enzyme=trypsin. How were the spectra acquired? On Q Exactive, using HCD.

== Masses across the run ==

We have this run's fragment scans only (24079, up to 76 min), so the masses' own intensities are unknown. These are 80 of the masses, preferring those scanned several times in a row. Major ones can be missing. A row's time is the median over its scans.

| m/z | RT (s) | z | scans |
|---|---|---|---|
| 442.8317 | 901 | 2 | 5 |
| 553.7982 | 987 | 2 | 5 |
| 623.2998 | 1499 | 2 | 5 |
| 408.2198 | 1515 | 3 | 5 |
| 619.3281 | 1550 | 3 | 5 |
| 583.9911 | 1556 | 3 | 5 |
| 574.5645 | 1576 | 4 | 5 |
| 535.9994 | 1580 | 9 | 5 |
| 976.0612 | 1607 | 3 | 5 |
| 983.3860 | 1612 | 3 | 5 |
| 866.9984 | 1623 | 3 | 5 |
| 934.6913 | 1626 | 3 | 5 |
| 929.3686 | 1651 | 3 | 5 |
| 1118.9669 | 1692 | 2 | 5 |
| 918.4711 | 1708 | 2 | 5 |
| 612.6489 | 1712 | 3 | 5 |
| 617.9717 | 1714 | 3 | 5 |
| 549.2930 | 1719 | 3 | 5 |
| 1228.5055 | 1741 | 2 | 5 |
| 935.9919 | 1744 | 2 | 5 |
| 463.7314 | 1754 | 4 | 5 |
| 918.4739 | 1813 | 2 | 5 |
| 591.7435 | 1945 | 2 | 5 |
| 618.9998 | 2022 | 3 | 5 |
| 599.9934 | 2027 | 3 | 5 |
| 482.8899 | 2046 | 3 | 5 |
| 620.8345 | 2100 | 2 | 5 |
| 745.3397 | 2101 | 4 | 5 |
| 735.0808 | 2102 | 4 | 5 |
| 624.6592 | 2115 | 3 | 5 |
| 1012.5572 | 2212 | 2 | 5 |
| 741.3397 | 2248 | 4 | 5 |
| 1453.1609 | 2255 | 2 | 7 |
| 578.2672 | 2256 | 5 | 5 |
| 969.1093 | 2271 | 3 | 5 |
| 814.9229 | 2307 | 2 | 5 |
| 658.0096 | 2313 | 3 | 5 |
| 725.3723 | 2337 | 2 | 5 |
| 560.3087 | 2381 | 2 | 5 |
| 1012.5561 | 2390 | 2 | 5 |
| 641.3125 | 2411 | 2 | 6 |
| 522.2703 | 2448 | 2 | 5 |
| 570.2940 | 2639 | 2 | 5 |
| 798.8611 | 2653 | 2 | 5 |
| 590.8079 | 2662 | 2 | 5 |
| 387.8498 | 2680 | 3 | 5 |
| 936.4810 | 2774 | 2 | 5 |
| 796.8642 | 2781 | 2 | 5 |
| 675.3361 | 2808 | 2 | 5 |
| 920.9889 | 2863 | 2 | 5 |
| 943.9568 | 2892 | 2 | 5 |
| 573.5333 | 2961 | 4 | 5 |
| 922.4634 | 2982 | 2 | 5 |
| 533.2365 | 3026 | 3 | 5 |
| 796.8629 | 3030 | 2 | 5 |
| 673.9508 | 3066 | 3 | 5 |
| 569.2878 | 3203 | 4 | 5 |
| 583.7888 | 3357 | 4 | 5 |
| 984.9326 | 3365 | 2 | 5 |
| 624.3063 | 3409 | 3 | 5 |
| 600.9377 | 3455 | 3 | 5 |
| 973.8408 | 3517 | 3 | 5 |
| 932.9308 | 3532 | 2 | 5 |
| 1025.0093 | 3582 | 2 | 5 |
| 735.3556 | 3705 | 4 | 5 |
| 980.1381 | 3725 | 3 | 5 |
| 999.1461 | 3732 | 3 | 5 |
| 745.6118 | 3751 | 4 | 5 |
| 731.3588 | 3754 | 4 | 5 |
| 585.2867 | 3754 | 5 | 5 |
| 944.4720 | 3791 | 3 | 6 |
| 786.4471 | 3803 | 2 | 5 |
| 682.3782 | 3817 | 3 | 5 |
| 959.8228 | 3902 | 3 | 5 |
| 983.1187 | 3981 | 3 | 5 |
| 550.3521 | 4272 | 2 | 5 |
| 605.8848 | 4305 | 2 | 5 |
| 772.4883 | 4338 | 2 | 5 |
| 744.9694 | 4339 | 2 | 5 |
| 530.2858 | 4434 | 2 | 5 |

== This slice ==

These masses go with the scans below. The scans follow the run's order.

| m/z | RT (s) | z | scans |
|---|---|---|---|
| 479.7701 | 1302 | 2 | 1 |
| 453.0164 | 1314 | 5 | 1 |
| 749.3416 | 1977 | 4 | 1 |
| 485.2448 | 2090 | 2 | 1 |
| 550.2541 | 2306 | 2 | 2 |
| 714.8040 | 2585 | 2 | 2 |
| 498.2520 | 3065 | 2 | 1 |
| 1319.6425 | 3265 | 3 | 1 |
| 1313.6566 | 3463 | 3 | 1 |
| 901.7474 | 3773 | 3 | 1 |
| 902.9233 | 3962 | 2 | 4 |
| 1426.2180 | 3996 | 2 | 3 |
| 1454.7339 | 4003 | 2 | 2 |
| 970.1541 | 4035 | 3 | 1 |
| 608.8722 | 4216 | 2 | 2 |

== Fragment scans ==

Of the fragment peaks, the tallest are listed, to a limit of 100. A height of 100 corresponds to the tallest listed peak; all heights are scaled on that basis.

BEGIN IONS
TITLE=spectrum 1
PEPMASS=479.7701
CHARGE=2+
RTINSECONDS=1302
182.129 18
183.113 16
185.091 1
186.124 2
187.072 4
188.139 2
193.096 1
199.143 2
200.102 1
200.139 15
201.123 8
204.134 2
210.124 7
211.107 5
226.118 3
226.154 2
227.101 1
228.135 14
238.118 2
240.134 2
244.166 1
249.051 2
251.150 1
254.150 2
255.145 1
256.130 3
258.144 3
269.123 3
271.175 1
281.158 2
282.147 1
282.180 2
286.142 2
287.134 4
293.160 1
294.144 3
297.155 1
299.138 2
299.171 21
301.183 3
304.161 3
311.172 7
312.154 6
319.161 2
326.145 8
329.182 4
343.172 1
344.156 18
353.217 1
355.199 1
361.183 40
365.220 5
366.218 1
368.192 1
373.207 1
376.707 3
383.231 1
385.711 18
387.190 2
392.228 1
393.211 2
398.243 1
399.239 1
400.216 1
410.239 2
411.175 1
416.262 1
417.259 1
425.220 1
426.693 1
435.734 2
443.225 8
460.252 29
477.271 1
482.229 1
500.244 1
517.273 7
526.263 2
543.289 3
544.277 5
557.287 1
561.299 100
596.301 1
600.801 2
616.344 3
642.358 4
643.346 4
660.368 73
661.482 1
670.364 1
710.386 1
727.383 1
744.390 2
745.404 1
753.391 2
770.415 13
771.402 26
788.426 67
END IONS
Annotation:
561.30 y5
660.37 y6
788.43 y7
361.18 y3
460.25 y4
771.40 y7-NH3
299.17 b3
385.71 y7-H2O²⁺
344.16 y3-NH3
183.11 int VT-H2O
200.14 int VQ-CO
228.14 int VQ
770.42 y7-H2O
443.23 y4-NH3
201.12 int VT
311.17 int QVT-H2O
544.28 y5-NH3
642.36 y6-H2O
187.07 int GE
287.13 y2-NH3
643.35 y6-NH3
329.18 int QVT
543.29 y5-H2O
258.14 int TVG
304.16 y2
387.19 int TVGE
286.14 int VGE
240.13 int TVG-H2O
435.73 y8-NH3²⁺
343.17 y3-H2O
271.18 a3
398.24 b4
282.15 b3-NH3
First choice: AVQVTVGER, almost certain

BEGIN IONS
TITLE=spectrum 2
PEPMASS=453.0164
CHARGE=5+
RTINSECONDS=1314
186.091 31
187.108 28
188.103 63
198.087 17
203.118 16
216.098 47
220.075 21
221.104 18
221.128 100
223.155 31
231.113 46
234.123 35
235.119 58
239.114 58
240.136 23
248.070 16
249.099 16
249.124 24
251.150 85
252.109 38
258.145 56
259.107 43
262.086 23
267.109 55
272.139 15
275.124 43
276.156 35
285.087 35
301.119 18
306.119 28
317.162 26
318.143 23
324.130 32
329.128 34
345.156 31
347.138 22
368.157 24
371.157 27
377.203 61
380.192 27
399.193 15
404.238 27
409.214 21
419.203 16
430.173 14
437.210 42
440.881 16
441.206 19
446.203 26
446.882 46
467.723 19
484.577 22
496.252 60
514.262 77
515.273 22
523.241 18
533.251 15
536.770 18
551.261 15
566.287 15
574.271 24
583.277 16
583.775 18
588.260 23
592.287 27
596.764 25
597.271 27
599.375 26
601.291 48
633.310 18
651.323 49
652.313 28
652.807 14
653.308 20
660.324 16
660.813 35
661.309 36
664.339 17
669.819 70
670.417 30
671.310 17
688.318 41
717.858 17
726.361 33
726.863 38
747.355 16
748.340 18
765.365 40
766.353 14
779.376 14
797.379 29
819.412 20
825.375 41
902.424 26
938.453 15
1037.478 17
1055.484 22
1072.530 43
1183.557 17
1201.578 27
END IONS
Annotation:
514.26 y4
669.82 y11²⁺
188.10 a2
377.20 y3
496.25 y4-H2O
258.15 y2-H2O
651.32 y5
601.29 y10²⁺
216.10 b2
446.88 y11³⁺
1072.53 y9
765.37 y6
726.86 y12²⁺ 13C
661.31 y11-NH3²⁺
276.16 y2
660.81 y11-H2O²⁺
329.13 int C(+57.02)SV-H2O
726.36 y12²⁺
324.13 int HEG
345.16 b3-H2O
306.12 int HEG-H2O
1201.58 y10
380.19 int LHE
592.29 y10-H2O²⁺
446.20 b4-H2O
902.42 y7
317.16 y5-H2O²⁺
249.12 y4-NH3²⁺
368.16 int HTE
347.14 int C(+57.02)SV
484.58 y12³⁺
819.41 y14²⁺
536.77 y9²⁺
748.34 y6-NH3
633.31 y5-H2O
1183.56 y10-H2O
198.09 b2-H2O
747.36 y6-H2O
583.28 b15³⁺
First choice: NTFTC(+57.02)SVLHEGLHNHHTEK, almost certain

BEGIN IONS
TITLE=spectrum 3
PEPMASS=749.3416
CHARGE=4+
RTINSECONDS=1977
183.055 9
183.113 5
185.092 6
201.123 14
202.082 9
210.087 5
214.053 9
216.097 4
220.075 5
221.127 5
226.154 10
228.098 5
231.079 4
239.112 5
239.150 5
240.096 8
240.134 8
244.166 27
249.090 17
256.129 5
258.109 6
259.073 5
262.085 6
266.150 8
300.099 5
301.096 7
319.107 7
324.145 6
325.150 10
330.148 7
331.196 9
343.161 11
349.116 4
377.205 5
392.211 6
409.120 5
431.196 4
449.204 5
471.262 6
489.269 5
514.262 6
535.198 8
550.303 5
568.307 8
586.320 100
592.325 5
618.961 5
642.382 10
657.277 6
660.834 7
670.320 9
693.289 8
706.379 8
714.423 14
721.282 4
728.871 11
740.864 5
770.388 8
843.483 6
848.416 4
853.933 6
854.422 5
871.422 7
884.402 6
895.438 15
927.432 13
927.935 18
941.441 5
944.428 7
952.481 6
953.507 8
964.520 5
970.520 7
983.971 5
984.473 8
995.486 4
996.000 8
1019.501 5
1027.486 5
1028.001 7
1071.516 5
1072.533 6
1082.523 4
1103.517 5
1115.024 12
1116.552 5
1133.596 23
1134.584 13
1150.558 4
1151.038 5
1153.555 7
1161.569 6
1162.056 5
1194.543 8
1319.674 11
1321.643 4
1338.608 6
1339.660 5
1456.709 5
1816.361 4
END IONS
Annotation:
586.32 y6
244.17 y2
1133.60 y10
927.94 y15²⁺ 13C
895.44 y15-CH4SO²⁺
714.42 y7
201.12 b2
927.43 y15²⁺
728.87 y12²⁺
1319.67 y11
343.16 int PGTS
226.15 y2-H2O
331.20 y3
984.47 y16²⁺ 13C
953.51 y9-NH3
568.31 y6-H2O
535.20 int SYM(+15.99)H
301.10 int C(+57.02)SA-H2O
330.15 b3-H2O
319.11 int C(+57.02)SA
970.52 y9
471.26 y5-H2O
1456.71 y12
1116.55 y10-NH3
449.20 b4
256.13 int PGT
489.27 y5
1027.49 y17²⁺
983.97 y16²⁺
183.11 b2-H2O
409.12 int M(+15.99)TC(+57.02)
431.20 b4-H2O
349.12 int TC(+57.02)S
995.49 y17-CH4SO²⁺
First choice: VTM(+15.99)TC(+57.02)SASSSISYM(+15.99)HWYQQKPGTSPK, almost certain

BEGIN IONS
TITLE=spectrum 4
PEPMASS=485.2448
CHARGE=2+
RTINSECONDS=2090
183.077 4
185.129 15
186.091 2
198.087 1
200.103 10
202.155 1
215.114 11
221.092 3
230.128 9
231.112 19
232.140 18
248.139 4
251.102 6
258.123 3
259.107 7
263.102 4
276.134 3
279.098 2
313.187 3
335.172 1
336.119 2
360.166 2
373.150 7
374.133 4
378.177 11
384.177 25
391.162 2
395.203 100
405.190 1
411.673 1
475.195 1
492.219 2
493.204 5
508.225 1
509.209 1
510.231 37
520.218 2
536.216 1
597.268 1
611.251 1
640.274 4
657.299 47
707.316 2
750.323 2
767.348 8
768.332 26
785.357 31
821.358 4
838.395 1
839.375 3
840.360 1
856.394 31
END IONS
Annotation:
395.20 y3
657.30 y5
510.23 y4
856.39 y7
785.36 y6
768.33 y6-NH3
384.18 y6-H2O²⁺
232.14 y2
185.13 b2
378.18 y3-NH3
215.11 y2-NH3
200.10 int AQ
767.35 y6-H2O
251.10 int DY-CO
493.20 y4-NH3
248.14 int QF-CO
640.27 y5-NH3
263.10 int FD
839.38 y7-NH3
313.19 b3
221.09 int YG
276.13 int QF
492.22 y4-H2O
391.16 int QFD
336.12 int DYG
279.10 int DY
First choice: LAQFDYGR, almost certain

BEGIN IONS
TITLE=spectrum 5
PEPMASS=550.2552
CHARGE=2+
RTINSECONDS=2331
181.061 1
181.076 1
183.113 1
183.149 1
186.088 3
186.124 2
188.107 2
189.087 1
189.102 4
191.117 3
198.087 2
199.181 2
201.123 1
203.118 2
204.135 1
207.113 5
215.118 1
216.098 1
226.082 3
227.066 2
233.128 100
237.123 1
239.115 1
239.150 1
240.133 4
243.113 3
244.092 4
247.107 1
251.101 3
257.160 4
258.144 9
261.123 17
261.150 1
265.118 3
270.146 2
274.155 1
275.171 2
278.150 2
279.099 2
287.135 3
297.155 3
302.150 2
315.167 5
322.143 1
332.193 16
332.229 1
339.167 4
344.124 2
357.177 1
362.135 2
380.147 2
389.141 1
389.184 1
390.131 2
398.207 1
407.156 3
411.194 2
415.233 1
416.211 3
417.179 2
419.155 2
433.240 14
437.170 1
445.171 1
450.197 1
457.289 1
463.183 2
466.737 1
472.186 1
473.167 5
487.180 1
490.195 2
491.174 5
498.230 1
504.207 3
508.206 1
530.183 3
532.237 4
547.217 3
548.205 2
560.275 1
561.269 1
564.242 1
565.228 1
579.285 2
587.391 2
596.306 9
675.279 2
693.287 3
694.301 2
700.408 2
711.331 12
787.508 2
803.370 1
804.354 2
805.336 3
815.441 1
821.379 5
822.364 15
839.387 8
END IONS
Annotation:
233.13 a2
261.12 b2
332.19 y3
822.36 y7-NH3
433.24 y4
711.33 y6
596.31 y5
258.14 y2-NH3
839.39 y7
315.17 y3-NH3
821.38 y7-H2O
244.09 int QD
257.16 y2-H2O
407.16 int QDY
265.12 int YT
186.09 int GQ
504.21 b4
243.11 b2-H2O
251.10 int DY-CO
416.21 y4-NH3
287.14 int TGQ
279.10 int DY
362.14 int DYT-H2O
275.17 y2
380.15 int DYT
694.30 y6-NH3
411.19 y7-H2O²⁺
216.10 int QD-CO
389.18 b3
487.18 b4-NH3
237.12 int YT-CO
415.23 y4-H2O
247.11 int YT-H2O
450.20 int YTGQ
437.17 int DYTG
508.21 int QDYT
First choice: (+26.02)-SFQDYTGQK, highly likely

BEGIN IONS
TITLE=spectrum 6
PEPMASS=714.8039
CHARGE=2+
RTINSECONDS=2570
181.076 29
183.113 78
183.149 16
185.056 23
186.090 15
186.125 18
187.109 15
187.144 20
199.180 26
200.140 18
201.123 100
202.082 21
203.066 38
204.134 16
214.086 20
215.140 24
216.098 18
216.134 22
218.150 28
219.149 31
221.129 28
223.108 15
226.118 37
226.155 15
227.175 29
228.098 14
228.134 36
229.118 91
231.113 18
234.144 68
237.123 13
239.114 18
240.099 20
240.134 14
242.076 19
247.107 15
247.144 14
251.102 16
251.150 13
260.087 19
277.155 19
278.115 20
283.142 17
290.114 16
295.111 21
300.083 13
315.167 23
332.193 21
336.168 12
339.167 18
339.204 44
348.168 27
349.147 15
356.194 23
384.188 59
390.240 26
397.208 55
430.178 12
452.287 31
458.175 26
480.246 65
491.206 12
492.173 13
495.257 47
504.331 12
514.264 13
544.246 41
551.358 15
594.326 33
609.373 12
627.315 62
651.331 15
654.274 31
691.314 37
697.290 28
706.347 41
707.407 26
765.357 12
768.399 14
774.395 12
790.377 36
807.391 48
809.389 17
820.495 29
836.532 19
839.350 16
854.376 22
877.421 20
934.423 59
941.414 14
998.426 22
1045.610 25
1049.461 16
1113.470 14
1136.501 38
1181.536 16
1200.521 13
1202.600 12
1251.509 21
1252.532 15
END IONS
Annotation:
201.12 a2
229.12 b2
234.14 y2
480.25 y4-CH4SO
627.32 y5-CH4SO
397.21 y3
544.25 y4
691.31 y5
790.38 y6-CH4SO
216.13 y2-H2O
854.38 y6
998.43 y8
1049.46 y9-CH4SO
1113.47 y9
941.41 y7
491.21 y8-NH3²⁺
First choice: LDSDGSYFM(+15.99)YSK, almost certain

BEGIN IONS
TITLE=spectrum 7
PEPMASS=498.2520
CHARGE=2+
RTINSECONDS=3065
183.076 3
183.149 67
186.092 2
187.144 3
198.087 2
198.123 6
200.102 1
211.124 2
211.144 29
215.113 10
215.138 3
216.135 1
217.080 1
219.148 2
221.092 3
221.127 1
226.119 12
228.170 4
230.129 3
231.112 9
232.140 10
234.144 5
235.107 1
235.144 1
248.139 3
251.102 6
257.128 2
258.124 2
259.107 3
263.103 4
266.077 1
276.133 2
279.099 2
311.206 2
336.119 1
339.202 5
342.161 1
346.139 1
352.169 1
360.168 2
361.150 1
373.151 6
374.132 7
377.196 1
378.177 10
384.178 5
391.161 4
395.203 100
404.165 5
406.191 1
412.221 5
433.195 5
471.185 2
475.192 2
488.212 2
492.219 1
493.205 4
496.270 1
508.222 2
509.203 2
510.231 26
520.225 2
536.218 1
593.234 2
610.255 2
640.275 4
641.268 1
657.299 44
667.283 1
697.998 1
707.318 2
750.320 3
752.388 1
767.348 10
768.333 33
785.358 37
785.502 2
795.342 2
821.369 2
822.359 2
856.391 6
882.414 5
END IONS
Against scan 4, the neutral mass is about 26.01 Da heavier. Shared peaks include scan 4's y2, y3, y4, y5, y6 and y7. Shifted by that mass: that scan's b2 to 211.14, b3 to 339.20.
Annotation:
395.20 y3
183.15 a2
657.30 y5
785.36 y6
768.33 y6-NH3
211.14 b2
510.23 y4
232.14 y2
378.18 y3-NH3
767.35 y6-H2O
215.11 y2-NH3
856.39 y7
251.10 int DY-CO
339.20 b3
384.18 y6-H2O²⁺
493.21 y4-NH3
263.10 int FD
640.28 y5-NH3
391.16 int QFD
248.14 int QF-CO
221.09 int YG
276.13 int QF
279.10 int DY
311.21 a3
235.11 int FD-CO
336.12 int DYG
492.22 y4-H2O
200.10 int AQ
First choice: (+26.02)-LAQFDYGR, highly likely

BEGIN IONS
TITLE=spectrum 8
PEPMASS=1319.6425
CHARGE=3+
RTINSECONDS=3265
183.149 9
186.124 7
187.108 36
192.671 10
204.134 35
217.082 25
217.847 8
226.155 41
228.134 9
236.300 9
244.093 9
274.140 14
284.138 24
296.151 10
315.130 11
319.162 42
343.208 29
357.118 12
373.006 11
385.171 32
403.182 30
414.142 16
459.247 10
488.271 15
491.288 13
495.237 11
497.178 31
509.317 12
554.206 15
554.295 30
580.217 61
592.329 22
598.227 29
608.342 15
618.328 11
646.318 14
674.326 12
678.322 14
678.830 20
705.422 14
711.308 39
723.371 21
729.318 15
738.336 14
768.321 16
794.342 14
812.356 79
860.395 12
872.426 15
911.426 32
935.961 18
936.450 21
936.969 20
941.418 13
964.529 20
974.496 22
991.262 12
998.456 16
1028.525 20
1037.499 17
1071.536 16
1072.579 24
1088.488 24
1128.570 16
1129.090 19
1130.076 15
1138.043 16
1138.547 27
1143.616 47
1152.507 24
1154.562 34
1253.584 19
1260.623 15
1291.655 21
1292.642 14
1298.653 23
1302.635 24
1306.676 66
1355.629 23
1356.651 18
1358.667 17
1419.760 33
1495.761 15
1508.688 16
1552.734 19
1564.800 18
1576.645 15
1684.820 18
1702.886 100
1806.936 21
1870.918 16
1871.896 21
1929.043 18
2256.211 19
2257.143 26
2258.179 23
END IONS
Annotation:
1702.89 y16
1306.68 y13
1143.62 y12
1419.76 y14
343.21 y3
1088.49 b10-CH4SO
1072.58 y11
964.53 y18²⁺
2256.21 y22
1128.57 y22²⁺
1071.54 y21-NH3²⁺
1495.76 y27²⁺
315.13 b4-H2O
First choice: ASSSVSYM(+15.99)HWYQQ(+0.98)KPGSSPKPWIYATSNLASGVPAR at M+1, about even; or ASSSVSYM(+15.99)HWYQ(+0.98)QKPGSSPKPWIYATSNLASGVPAR at M+1, about even

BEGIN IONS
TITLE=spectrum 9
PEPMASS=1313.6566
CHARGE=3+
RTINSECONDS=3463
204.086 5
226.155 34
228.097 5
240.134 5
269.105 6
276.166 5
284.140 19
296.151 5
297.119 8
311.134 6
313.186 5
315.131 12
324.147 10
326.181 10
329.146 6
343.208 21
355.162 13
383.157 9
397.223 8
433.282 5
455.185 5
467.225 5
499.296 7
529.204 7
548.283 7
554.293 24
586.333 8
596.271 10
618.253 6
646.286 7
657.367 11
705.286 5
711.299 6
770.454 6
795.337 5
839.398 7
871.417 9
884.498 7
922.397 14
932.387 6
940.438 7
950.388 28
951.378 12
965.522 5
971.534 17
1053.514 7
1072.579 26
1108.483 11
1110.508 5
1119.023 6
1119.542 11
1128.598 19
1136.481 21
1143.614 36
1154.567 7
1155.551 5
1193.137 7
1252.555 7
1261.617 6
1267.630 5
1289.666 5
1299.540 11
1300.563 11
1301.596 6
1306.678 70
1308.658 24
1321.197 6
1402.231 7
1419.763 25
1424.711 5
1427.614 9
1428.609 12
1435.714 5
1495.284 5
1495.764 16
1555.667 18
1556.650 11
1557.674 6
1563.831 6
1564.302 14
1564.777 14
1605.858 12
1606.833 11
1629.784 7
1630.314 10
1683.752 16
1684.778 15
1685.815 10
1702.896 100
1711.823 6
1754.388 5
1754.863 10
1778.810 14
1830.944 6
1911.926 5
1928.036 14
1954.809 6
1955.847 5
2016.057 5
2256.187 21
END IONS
Annotation:
1702.90 y16
1306.68 y13
1143.61 y12
226.16 int KP
950.39 b9
1072.58 y11
1419.76 y14
554.29 int PGSSPK
343.21 y3
2256.19 y22
1136.48 b10
284.14 int PW
1128.60 y22²⁺
1555.67 b13
971.53 y10
1683.75 b14
1928.04 y18
1605.86 y15
315.13 b4-H2O
1428.61 b12 13C
1108.48 a10
1299.54 b11
657.37 y7
326.18 y3-NH3
324.15 int HW
1427.61 b12
397.22 int PWI
586.33 y6
548.28 int YQQK
1402.23 y26²⁺
499.30 y5
884.50 y9
1711.82 b31-H2O²⁺
770.45 y8
1119.02 b20²⁺
329.15 int PGSS
618.25 int YMHW
932.39 b9-H2O
269.11 int MH
296.15 int HW-CO
228.10 b3-H2O
1495.28 y27²⁺
1110.51 b20-NH3²⁺
313.19 int SPK
1754.39 y31²⁺
455.19 int MHW
795.34 b8-H2O
1289.67 y13-NH3
First choice: ASSSVSYMHWYQQKPGSSPKPWIYATSNLASGVPAR, almost certain

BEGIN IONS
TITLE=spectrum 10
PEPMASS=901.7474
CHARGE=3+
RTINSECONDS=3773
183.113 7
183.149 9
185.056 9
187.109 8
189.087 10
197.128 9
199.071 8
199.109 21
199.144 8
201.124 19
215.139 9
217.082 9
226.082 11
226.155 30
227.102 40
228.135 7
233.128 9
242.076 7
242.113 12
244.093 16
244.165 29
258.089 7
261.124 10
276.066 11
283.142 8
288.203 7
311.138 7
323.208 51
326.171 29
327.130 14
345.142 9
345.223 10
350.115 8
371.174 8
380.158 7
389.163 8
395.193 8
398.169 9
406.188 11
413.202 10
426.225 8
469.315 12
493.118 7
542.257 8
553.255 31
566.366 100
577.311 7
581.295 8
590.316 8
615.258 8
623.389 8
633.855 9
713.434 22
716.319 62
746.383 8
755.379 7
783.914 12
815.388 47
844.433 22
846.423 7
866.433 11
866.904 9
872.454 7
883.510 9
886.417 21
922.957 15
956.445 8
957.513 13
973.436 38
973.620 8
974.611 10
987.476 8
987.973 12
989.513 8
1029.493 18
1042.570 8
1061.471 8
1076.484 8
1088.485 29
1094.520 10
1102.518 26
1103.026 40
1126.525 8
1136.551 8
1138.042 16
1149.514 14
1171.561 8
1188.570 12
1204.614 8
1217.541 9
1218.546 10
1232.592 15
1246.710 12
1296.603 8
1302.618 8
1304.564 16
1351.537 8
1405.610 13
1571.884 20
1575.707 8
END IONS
Annotation:
716.32 y5
815.39 y6
553.26 y4
1088.49 y9
886.42 y7
1304.56 y11
1405.61 y12
406.19 y3
261.12 a3
389.16 y3-NH3
First choice: SSNTAYMQLTSLTSEDSAVYFC(+57.02)AR at M+1, highly likely

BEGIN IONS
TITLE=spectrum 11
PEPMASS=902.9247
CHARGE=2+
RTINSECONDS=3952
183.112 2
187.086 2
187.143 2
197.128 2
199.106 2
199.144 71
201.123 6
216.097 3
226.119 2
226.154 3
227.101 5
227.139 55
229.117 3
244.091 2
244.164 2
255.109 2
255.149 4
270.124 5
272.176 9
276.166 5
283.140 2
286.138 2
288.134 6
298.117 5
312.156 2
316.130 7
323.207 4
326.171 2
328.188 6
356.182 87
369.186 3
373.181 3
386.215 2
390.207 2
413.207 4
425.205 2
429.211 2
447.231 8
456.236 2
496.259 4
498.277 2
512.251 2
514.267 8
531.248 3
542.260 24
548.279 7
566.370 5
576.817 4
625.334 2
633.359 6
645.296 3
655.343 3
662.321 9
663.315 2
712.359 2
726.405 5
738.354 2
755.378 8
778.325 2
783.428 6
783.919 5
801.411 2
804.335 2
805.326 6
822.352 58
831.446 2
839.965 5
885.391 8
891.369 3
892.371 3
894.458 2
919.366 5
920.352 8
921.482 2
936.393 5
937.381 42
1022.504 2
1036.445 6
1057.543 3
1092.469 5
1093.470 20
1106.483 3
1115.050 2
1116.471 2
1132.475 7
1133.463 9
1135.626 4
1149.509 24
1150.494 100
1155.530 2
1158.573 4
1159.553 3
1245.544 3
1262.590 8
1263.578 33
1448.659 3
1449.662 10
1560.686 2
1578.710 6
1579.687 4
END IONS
Annotation: -
First choice: unknown

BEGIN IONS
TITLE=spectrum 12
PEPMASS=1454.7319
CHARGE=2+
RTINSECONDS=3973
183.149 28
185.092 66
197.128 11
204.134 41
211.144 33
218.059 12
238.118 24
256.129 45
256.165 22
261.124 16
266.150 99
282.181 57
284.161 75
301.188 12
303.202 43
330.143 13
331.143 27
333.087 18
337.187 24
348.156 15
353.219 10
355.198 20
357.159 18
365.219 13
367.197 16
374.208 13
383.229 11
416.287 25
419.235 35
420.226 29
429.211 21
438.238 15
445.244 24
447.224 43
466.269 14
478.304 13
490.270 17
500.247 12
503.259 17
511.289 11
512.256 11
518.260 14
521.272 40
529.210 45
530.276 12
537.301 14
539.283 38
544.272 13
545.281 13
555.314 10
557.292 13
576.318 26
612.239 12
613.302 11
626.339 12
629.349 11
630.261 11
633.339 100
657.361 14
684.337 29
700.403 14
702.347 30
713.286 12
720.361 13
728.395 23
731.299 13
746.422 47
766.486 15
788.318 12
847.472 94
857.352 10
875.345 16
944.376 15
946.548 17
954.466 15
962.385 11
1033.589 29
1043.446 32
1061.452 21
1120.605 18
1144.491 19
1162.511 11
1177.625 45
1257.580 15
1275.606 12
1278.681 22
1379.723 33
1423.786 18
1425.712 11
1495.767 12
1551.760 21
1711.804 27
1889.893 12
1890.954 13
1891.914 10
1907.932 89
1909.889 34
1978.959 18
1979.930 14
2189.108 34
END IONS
Annotation: -
First choice: no reliable match

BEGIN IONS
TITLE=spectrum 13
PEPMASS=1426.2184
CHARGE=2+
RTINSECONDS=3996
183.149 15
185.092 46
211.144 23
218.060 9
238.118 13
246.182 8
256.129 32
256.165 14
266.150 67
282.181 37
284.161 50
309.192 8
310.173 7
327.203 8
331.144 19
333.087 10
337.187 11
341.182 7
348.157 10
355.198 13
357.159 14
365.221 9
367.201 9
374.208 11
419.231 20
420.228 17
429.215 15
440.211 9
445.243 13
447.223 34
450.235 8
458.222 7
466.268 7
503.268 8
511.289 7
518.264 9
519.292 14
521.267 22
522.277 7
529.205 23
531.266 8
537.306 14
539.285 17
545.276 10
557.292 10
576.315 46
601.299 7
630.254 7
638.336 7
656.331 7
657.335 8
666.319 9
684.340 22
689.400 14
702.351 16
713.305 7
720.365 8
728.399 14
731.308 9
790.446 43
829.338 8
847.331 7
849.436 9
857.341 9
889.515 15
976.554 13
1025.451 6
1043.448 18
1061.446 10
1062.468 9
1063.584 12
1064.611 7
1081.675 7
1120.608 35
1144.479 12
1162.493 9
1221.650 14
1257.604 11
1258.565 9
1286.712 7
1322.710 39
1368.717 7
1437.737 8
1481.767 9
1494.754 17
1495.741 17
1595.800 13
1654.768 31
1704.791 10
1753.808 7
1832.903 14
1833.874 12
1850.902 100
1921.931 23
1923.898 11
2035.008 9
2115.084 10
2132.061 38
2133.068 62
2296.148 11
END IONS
Annotation:
1850.90 y18
266.15 int PSV-H2O
2133.07 y21 13C
284.16 int PSV
185.09 b2-H2O
576.32 y5
790.45 y7
1322.71 y13
2132.06 y21
282.18 int PLA
1120.61 y11
447.22 int PSVY
256.13 b3-H2O
1654.77 y16
211.14 int PL
529.21 int PVC(+57.02)GD
1921.93 y19
331.14 int LGC(+57.02)
539.29 b6-H2O
1494.75 y15
702.35 b7-H2O
889.52 y8
183.15 int PL-CO
1832.90 y18-H2O
689.40 y6
519.29 y4
1221.65 y12
357.16 int PVC(+57.02)
355.20 int APSV
976.55 y9
445.24 int YPLA
1063.58 y10
1833.87 y18-NH3
374.21 int YPL
2115.08 y21-NH3
557.29 b6
333.09 int C(+57.02)GD
218.06 int C(+57.02)G
2035.01 y20
440.21 b5-H2O
246.18 y2
1437.74 y14
720.37 b7
638.34 int PLAPVC(+57.02)
630.25 int PVC(+57.02)GDT
458.22 b5
First choice: TTAPSVYPLAPVC(+57.02)GDTTGSSVTLGC(+57.02)LVK, almost certain

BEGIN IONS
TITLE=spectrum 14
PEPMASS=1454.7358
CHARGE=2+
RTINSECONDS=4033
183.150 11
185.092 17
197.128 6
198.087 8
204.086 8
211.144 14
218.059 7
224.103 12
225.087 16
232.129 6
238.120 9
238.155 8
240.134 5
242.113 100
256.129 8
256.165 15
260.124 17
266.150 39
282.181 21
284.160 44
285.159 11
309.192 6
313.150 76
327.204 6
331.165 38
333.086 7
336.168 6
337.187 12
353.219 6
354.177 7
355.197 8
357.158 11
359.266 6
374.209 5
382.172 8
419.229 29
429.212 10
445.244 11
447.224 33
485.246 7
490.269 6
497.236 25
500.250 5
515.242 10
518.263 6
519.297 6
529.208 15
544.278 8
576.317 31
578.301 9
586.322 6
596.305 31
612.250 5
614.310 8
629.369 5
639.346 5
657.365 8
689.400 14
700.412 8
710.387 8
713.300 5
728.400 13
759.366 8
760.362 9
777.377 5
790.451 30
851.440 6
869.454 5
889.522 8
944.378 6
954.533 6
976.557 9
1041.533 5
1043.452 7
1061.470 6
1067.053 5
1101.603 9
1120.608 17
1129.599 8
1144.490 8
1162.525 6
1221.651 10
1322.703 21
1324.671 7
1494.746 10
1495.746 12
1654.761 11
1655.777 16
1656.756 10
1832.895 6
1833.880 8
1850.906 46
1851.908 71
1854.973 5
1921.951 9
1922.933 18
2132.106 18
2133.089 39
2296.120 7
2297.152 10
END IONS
Against scan 13, this peptide measures about 57.03 Da heavier. Shared peaks include scan 13's y11, y12, y13, y15, y16, y18, y19 and y21.
Annotation:
242.11 b2-H2O
313.15 b3-H2O
1851.91 y18 13C
1850.91 y18
284.16 int PSV
266.15 int PSV-H2O
331.17 b3
447.22 int PSVY
596.31 b6-H2O
576.32 y5
790.45 y7
497.24 b5-H2O
282.18 int PLA
1322.70 y13
2132.11 y21
185.09 int PS
1120.61 y11
260.12 b2
1655.78 y16 13C
529.21 int PVC(+57.02)GD
689.40 y6
211.14 int PL
1495.75 y15 13C
445.24 int YPLA
183.15 int PL-CO
1654.76 y16
357.16 int PVC(+57.02)
1221.65 y12
515.24 b5
1494.75 y15
1921.95 y19
238.12 int APS-H2O
976.56 y9
614.31 b6
759.37 b7-H2O
657.37 int PSVYPL
889.52 y8
256.13 int APS
355.20 int APSV
1833.88 y18-NH3
544.28 int PSVYP
218.06 int C(+57.02)G
333.09 int C(+57.02)GD
519.30 y4
359.27 y3
1832.90 y18-H2O
197.13 int PV
232.13 a2
586.32 a6
374.21 int YPL
777.38 b7
First choice: (+57.02)-TTAPSVYPLAPVC(+57.02)GDTTGSSVTLGC(+57.02)LVK, more likely than not

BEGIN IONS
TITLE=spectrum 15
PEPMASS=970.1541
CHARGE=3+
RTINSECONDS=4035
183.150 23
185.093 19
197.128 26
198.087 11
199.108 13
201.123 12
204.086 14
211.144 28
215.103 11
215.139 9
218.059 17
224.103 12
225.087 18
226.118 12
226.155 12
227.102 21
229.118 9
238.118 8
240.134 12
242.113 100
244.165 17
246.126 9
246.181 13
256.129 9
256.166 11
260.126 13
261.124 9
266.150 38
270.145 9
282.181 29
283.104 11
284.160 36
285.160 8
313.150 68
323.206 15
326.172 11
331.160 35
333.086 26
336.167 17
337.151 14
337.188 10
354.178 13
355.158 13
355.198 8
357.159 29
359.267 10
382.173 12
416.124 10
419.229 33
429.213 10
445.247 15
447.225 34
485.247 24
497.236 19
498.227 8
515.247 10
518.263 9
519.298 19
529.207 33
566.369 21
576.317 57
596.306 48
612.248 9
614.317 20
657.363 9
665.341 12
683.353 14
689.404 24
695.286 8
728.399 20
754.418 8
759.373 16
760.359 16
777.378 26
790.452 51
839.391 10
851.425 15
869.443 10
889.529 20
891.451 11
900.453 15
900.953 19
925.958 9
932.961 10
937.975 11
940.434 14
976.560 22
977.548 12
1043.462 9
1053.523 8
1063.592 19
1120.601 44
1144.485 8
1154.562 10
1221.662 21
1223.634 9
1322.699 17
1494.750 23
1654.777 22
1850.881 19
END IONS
Compared with scan 13, this peptide measures about 57.02 Da heavier. Shared peaks include that scan's y9, y10, y11, y12, y13, y15, y16 and y18. Shifted by that mass: that scan's b5 to 515.25, b6 to 614.32, b7 to 777.38.
Annotation:
242.11 b2-H2O
313.15 b3-H2O
576.32 y5
790.45 y7
596.31 b6-H2O
1120.60 y11
266.15 int PSV-H2O
284.16 int PSV
331.16 b3
447.23 int PSVY
529.21 int PVC(+57.02)GD
282.18 int PLA
357.16 int PVC(+57.02)
211.14 int PL
333.09 int C(+57.02)GD
197.13 int PV
777.38 b7
689.40 y6
183.15 int PL-CO
1494.75 y15
976.56 y9
1654.78 y16
1221.66 y12
614.32 b6
889.53 y8
497.24 b5-H2O
1063.59 y10
185.09 int PS
519.30 y4
1850.88 y18
1322.70 y13
218.06 int C(+57.02)G
759.37 b7-H2O
445.25 int YPLA
260.13 b2
246.18 y2
201.12 int VT
515.25 b5
359.27 y3
215.14 int TL
925.96 y18²⁺
270.15 int TAP
657.36 int PSVYPL
261.12 int YP
256.13 int APS
238.12 int APS-H2O
355.20 int APSV
First choice: (+57.02)-TTAPSVYPLAPVC(+57.02)GDTTGSSVTLGC(+57.02)LVK, more likely than not

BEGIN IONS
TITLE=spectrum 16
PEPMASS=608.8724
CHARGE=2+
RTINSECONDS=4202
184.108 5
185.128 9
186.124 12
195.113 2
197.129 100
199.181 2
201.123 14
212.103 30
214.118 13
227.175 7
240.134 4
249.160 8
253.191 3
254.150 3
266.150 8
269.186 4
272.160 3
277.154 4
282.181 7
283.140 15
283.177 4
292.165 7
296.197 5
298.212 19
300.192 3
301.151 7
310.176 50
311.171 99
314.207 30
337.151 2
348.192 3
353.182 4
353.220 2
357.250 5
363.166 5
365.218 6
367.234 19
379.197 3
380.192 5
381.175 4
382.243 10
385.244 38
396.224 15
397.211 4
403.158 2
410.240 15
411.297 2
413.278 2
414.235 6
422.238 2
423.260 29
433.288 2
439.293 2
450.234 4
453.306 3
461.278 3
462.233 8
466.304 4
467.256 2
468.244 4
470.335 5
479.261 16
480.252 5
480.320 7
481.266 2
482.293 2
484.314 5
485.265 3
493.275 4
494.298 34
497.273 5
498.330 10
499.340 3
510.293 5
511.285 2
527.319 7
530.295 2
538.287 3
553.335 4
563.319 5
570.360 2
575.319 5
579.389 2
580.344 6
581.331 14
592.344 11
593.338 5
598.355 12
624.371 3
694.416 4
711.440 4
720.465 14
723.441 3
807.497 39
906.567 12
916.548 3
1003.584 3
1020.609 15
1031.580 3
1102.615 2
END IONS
Annotation:
197.13 b2
311.17 b3
310.18 y2
807.50 y7
385.24 int SLLA
494.30 y4
314.21 int SLL
423.26 y3
298.21 int LLA
479.26 b5-H2O
283.14 int NVS-H2O
410.24 b4
1020.61 y9
720.47 y6
201.12 int SL
214.12 int NV
906.57 y8
186.12 int NV-CO
592.34 b6-H2O
382.24 a4
185.13 int LA
249.16 int LY-CO
227.18 int LL
292.17 y2-H2O
301.15 int NVS
282.18 int VSL-H2O
414.24 int NVSL
497.27 b5
296.20 int SLL-H2O
277.15 int LY
283.18 a3
1003.58 y9-NH3
300.19 int VSL
348.19 int ALY
723.44 b7
461.28 int LALY
411.30 int LLAL
413.28 int VSLL
199.18 int LL-CO
First choice: (+26.02)-VANVSLLALYK, highly likely

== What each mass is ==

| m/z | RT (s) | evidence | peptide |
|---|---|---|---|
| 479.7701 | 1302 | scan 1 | AVQVTVGER |
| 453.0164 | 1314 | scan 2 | NTFTC(+57.02)SVLHEGLHNHHTEK |
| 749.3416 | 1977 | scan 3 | VTM(+15.99)TC(+57.02)SASSSISYM(+15.99)HWYQQKPGTSPK |
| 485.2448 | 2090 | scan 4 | LAQFDYGR |
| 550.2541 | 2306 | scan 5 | (+26.02)-SFQDYTGQK |
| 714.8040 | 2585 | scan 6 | LDSDGSYFM(+15.99)YSK |
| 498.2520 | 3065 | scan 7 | (+26.02)-LAQFDYGR |
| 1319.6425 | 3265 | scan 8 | ASSSVSYM(+15.99)HWYQQ(+0.98)KPGSSPKPWIYATSNLASGVPAR at M+1 (uncertain) |
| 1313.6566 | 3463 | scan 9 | ASSSVSYMHWYQQKPGSSPKPWIYATSNLASGVPAR |
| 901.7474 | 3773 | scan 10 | SSNTAYMQLTSLTSEDSAVYFC(+57.02)AR at M+1 |
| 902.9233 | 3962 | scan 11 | no label |
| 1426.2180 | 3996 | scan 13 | TTAPSVYPLAPVC(+57.02)GDTTGSSVTLGC(+57.02)LVK |
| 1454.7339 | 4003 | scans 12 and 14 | (+57.02)-TTAPSVYPLAPVC(+57.02)GDTTGSSVTLGC(+57.02)LVK (uncertain) |
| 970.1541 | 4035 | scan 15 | (+57.02)-TTAPSVYPLAPVC(+57.02)GDTTGSSVTLGC(+57.02)LVK (uncertain) |
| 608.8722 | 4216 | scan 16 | (+26.02)-VANVSLLALYK |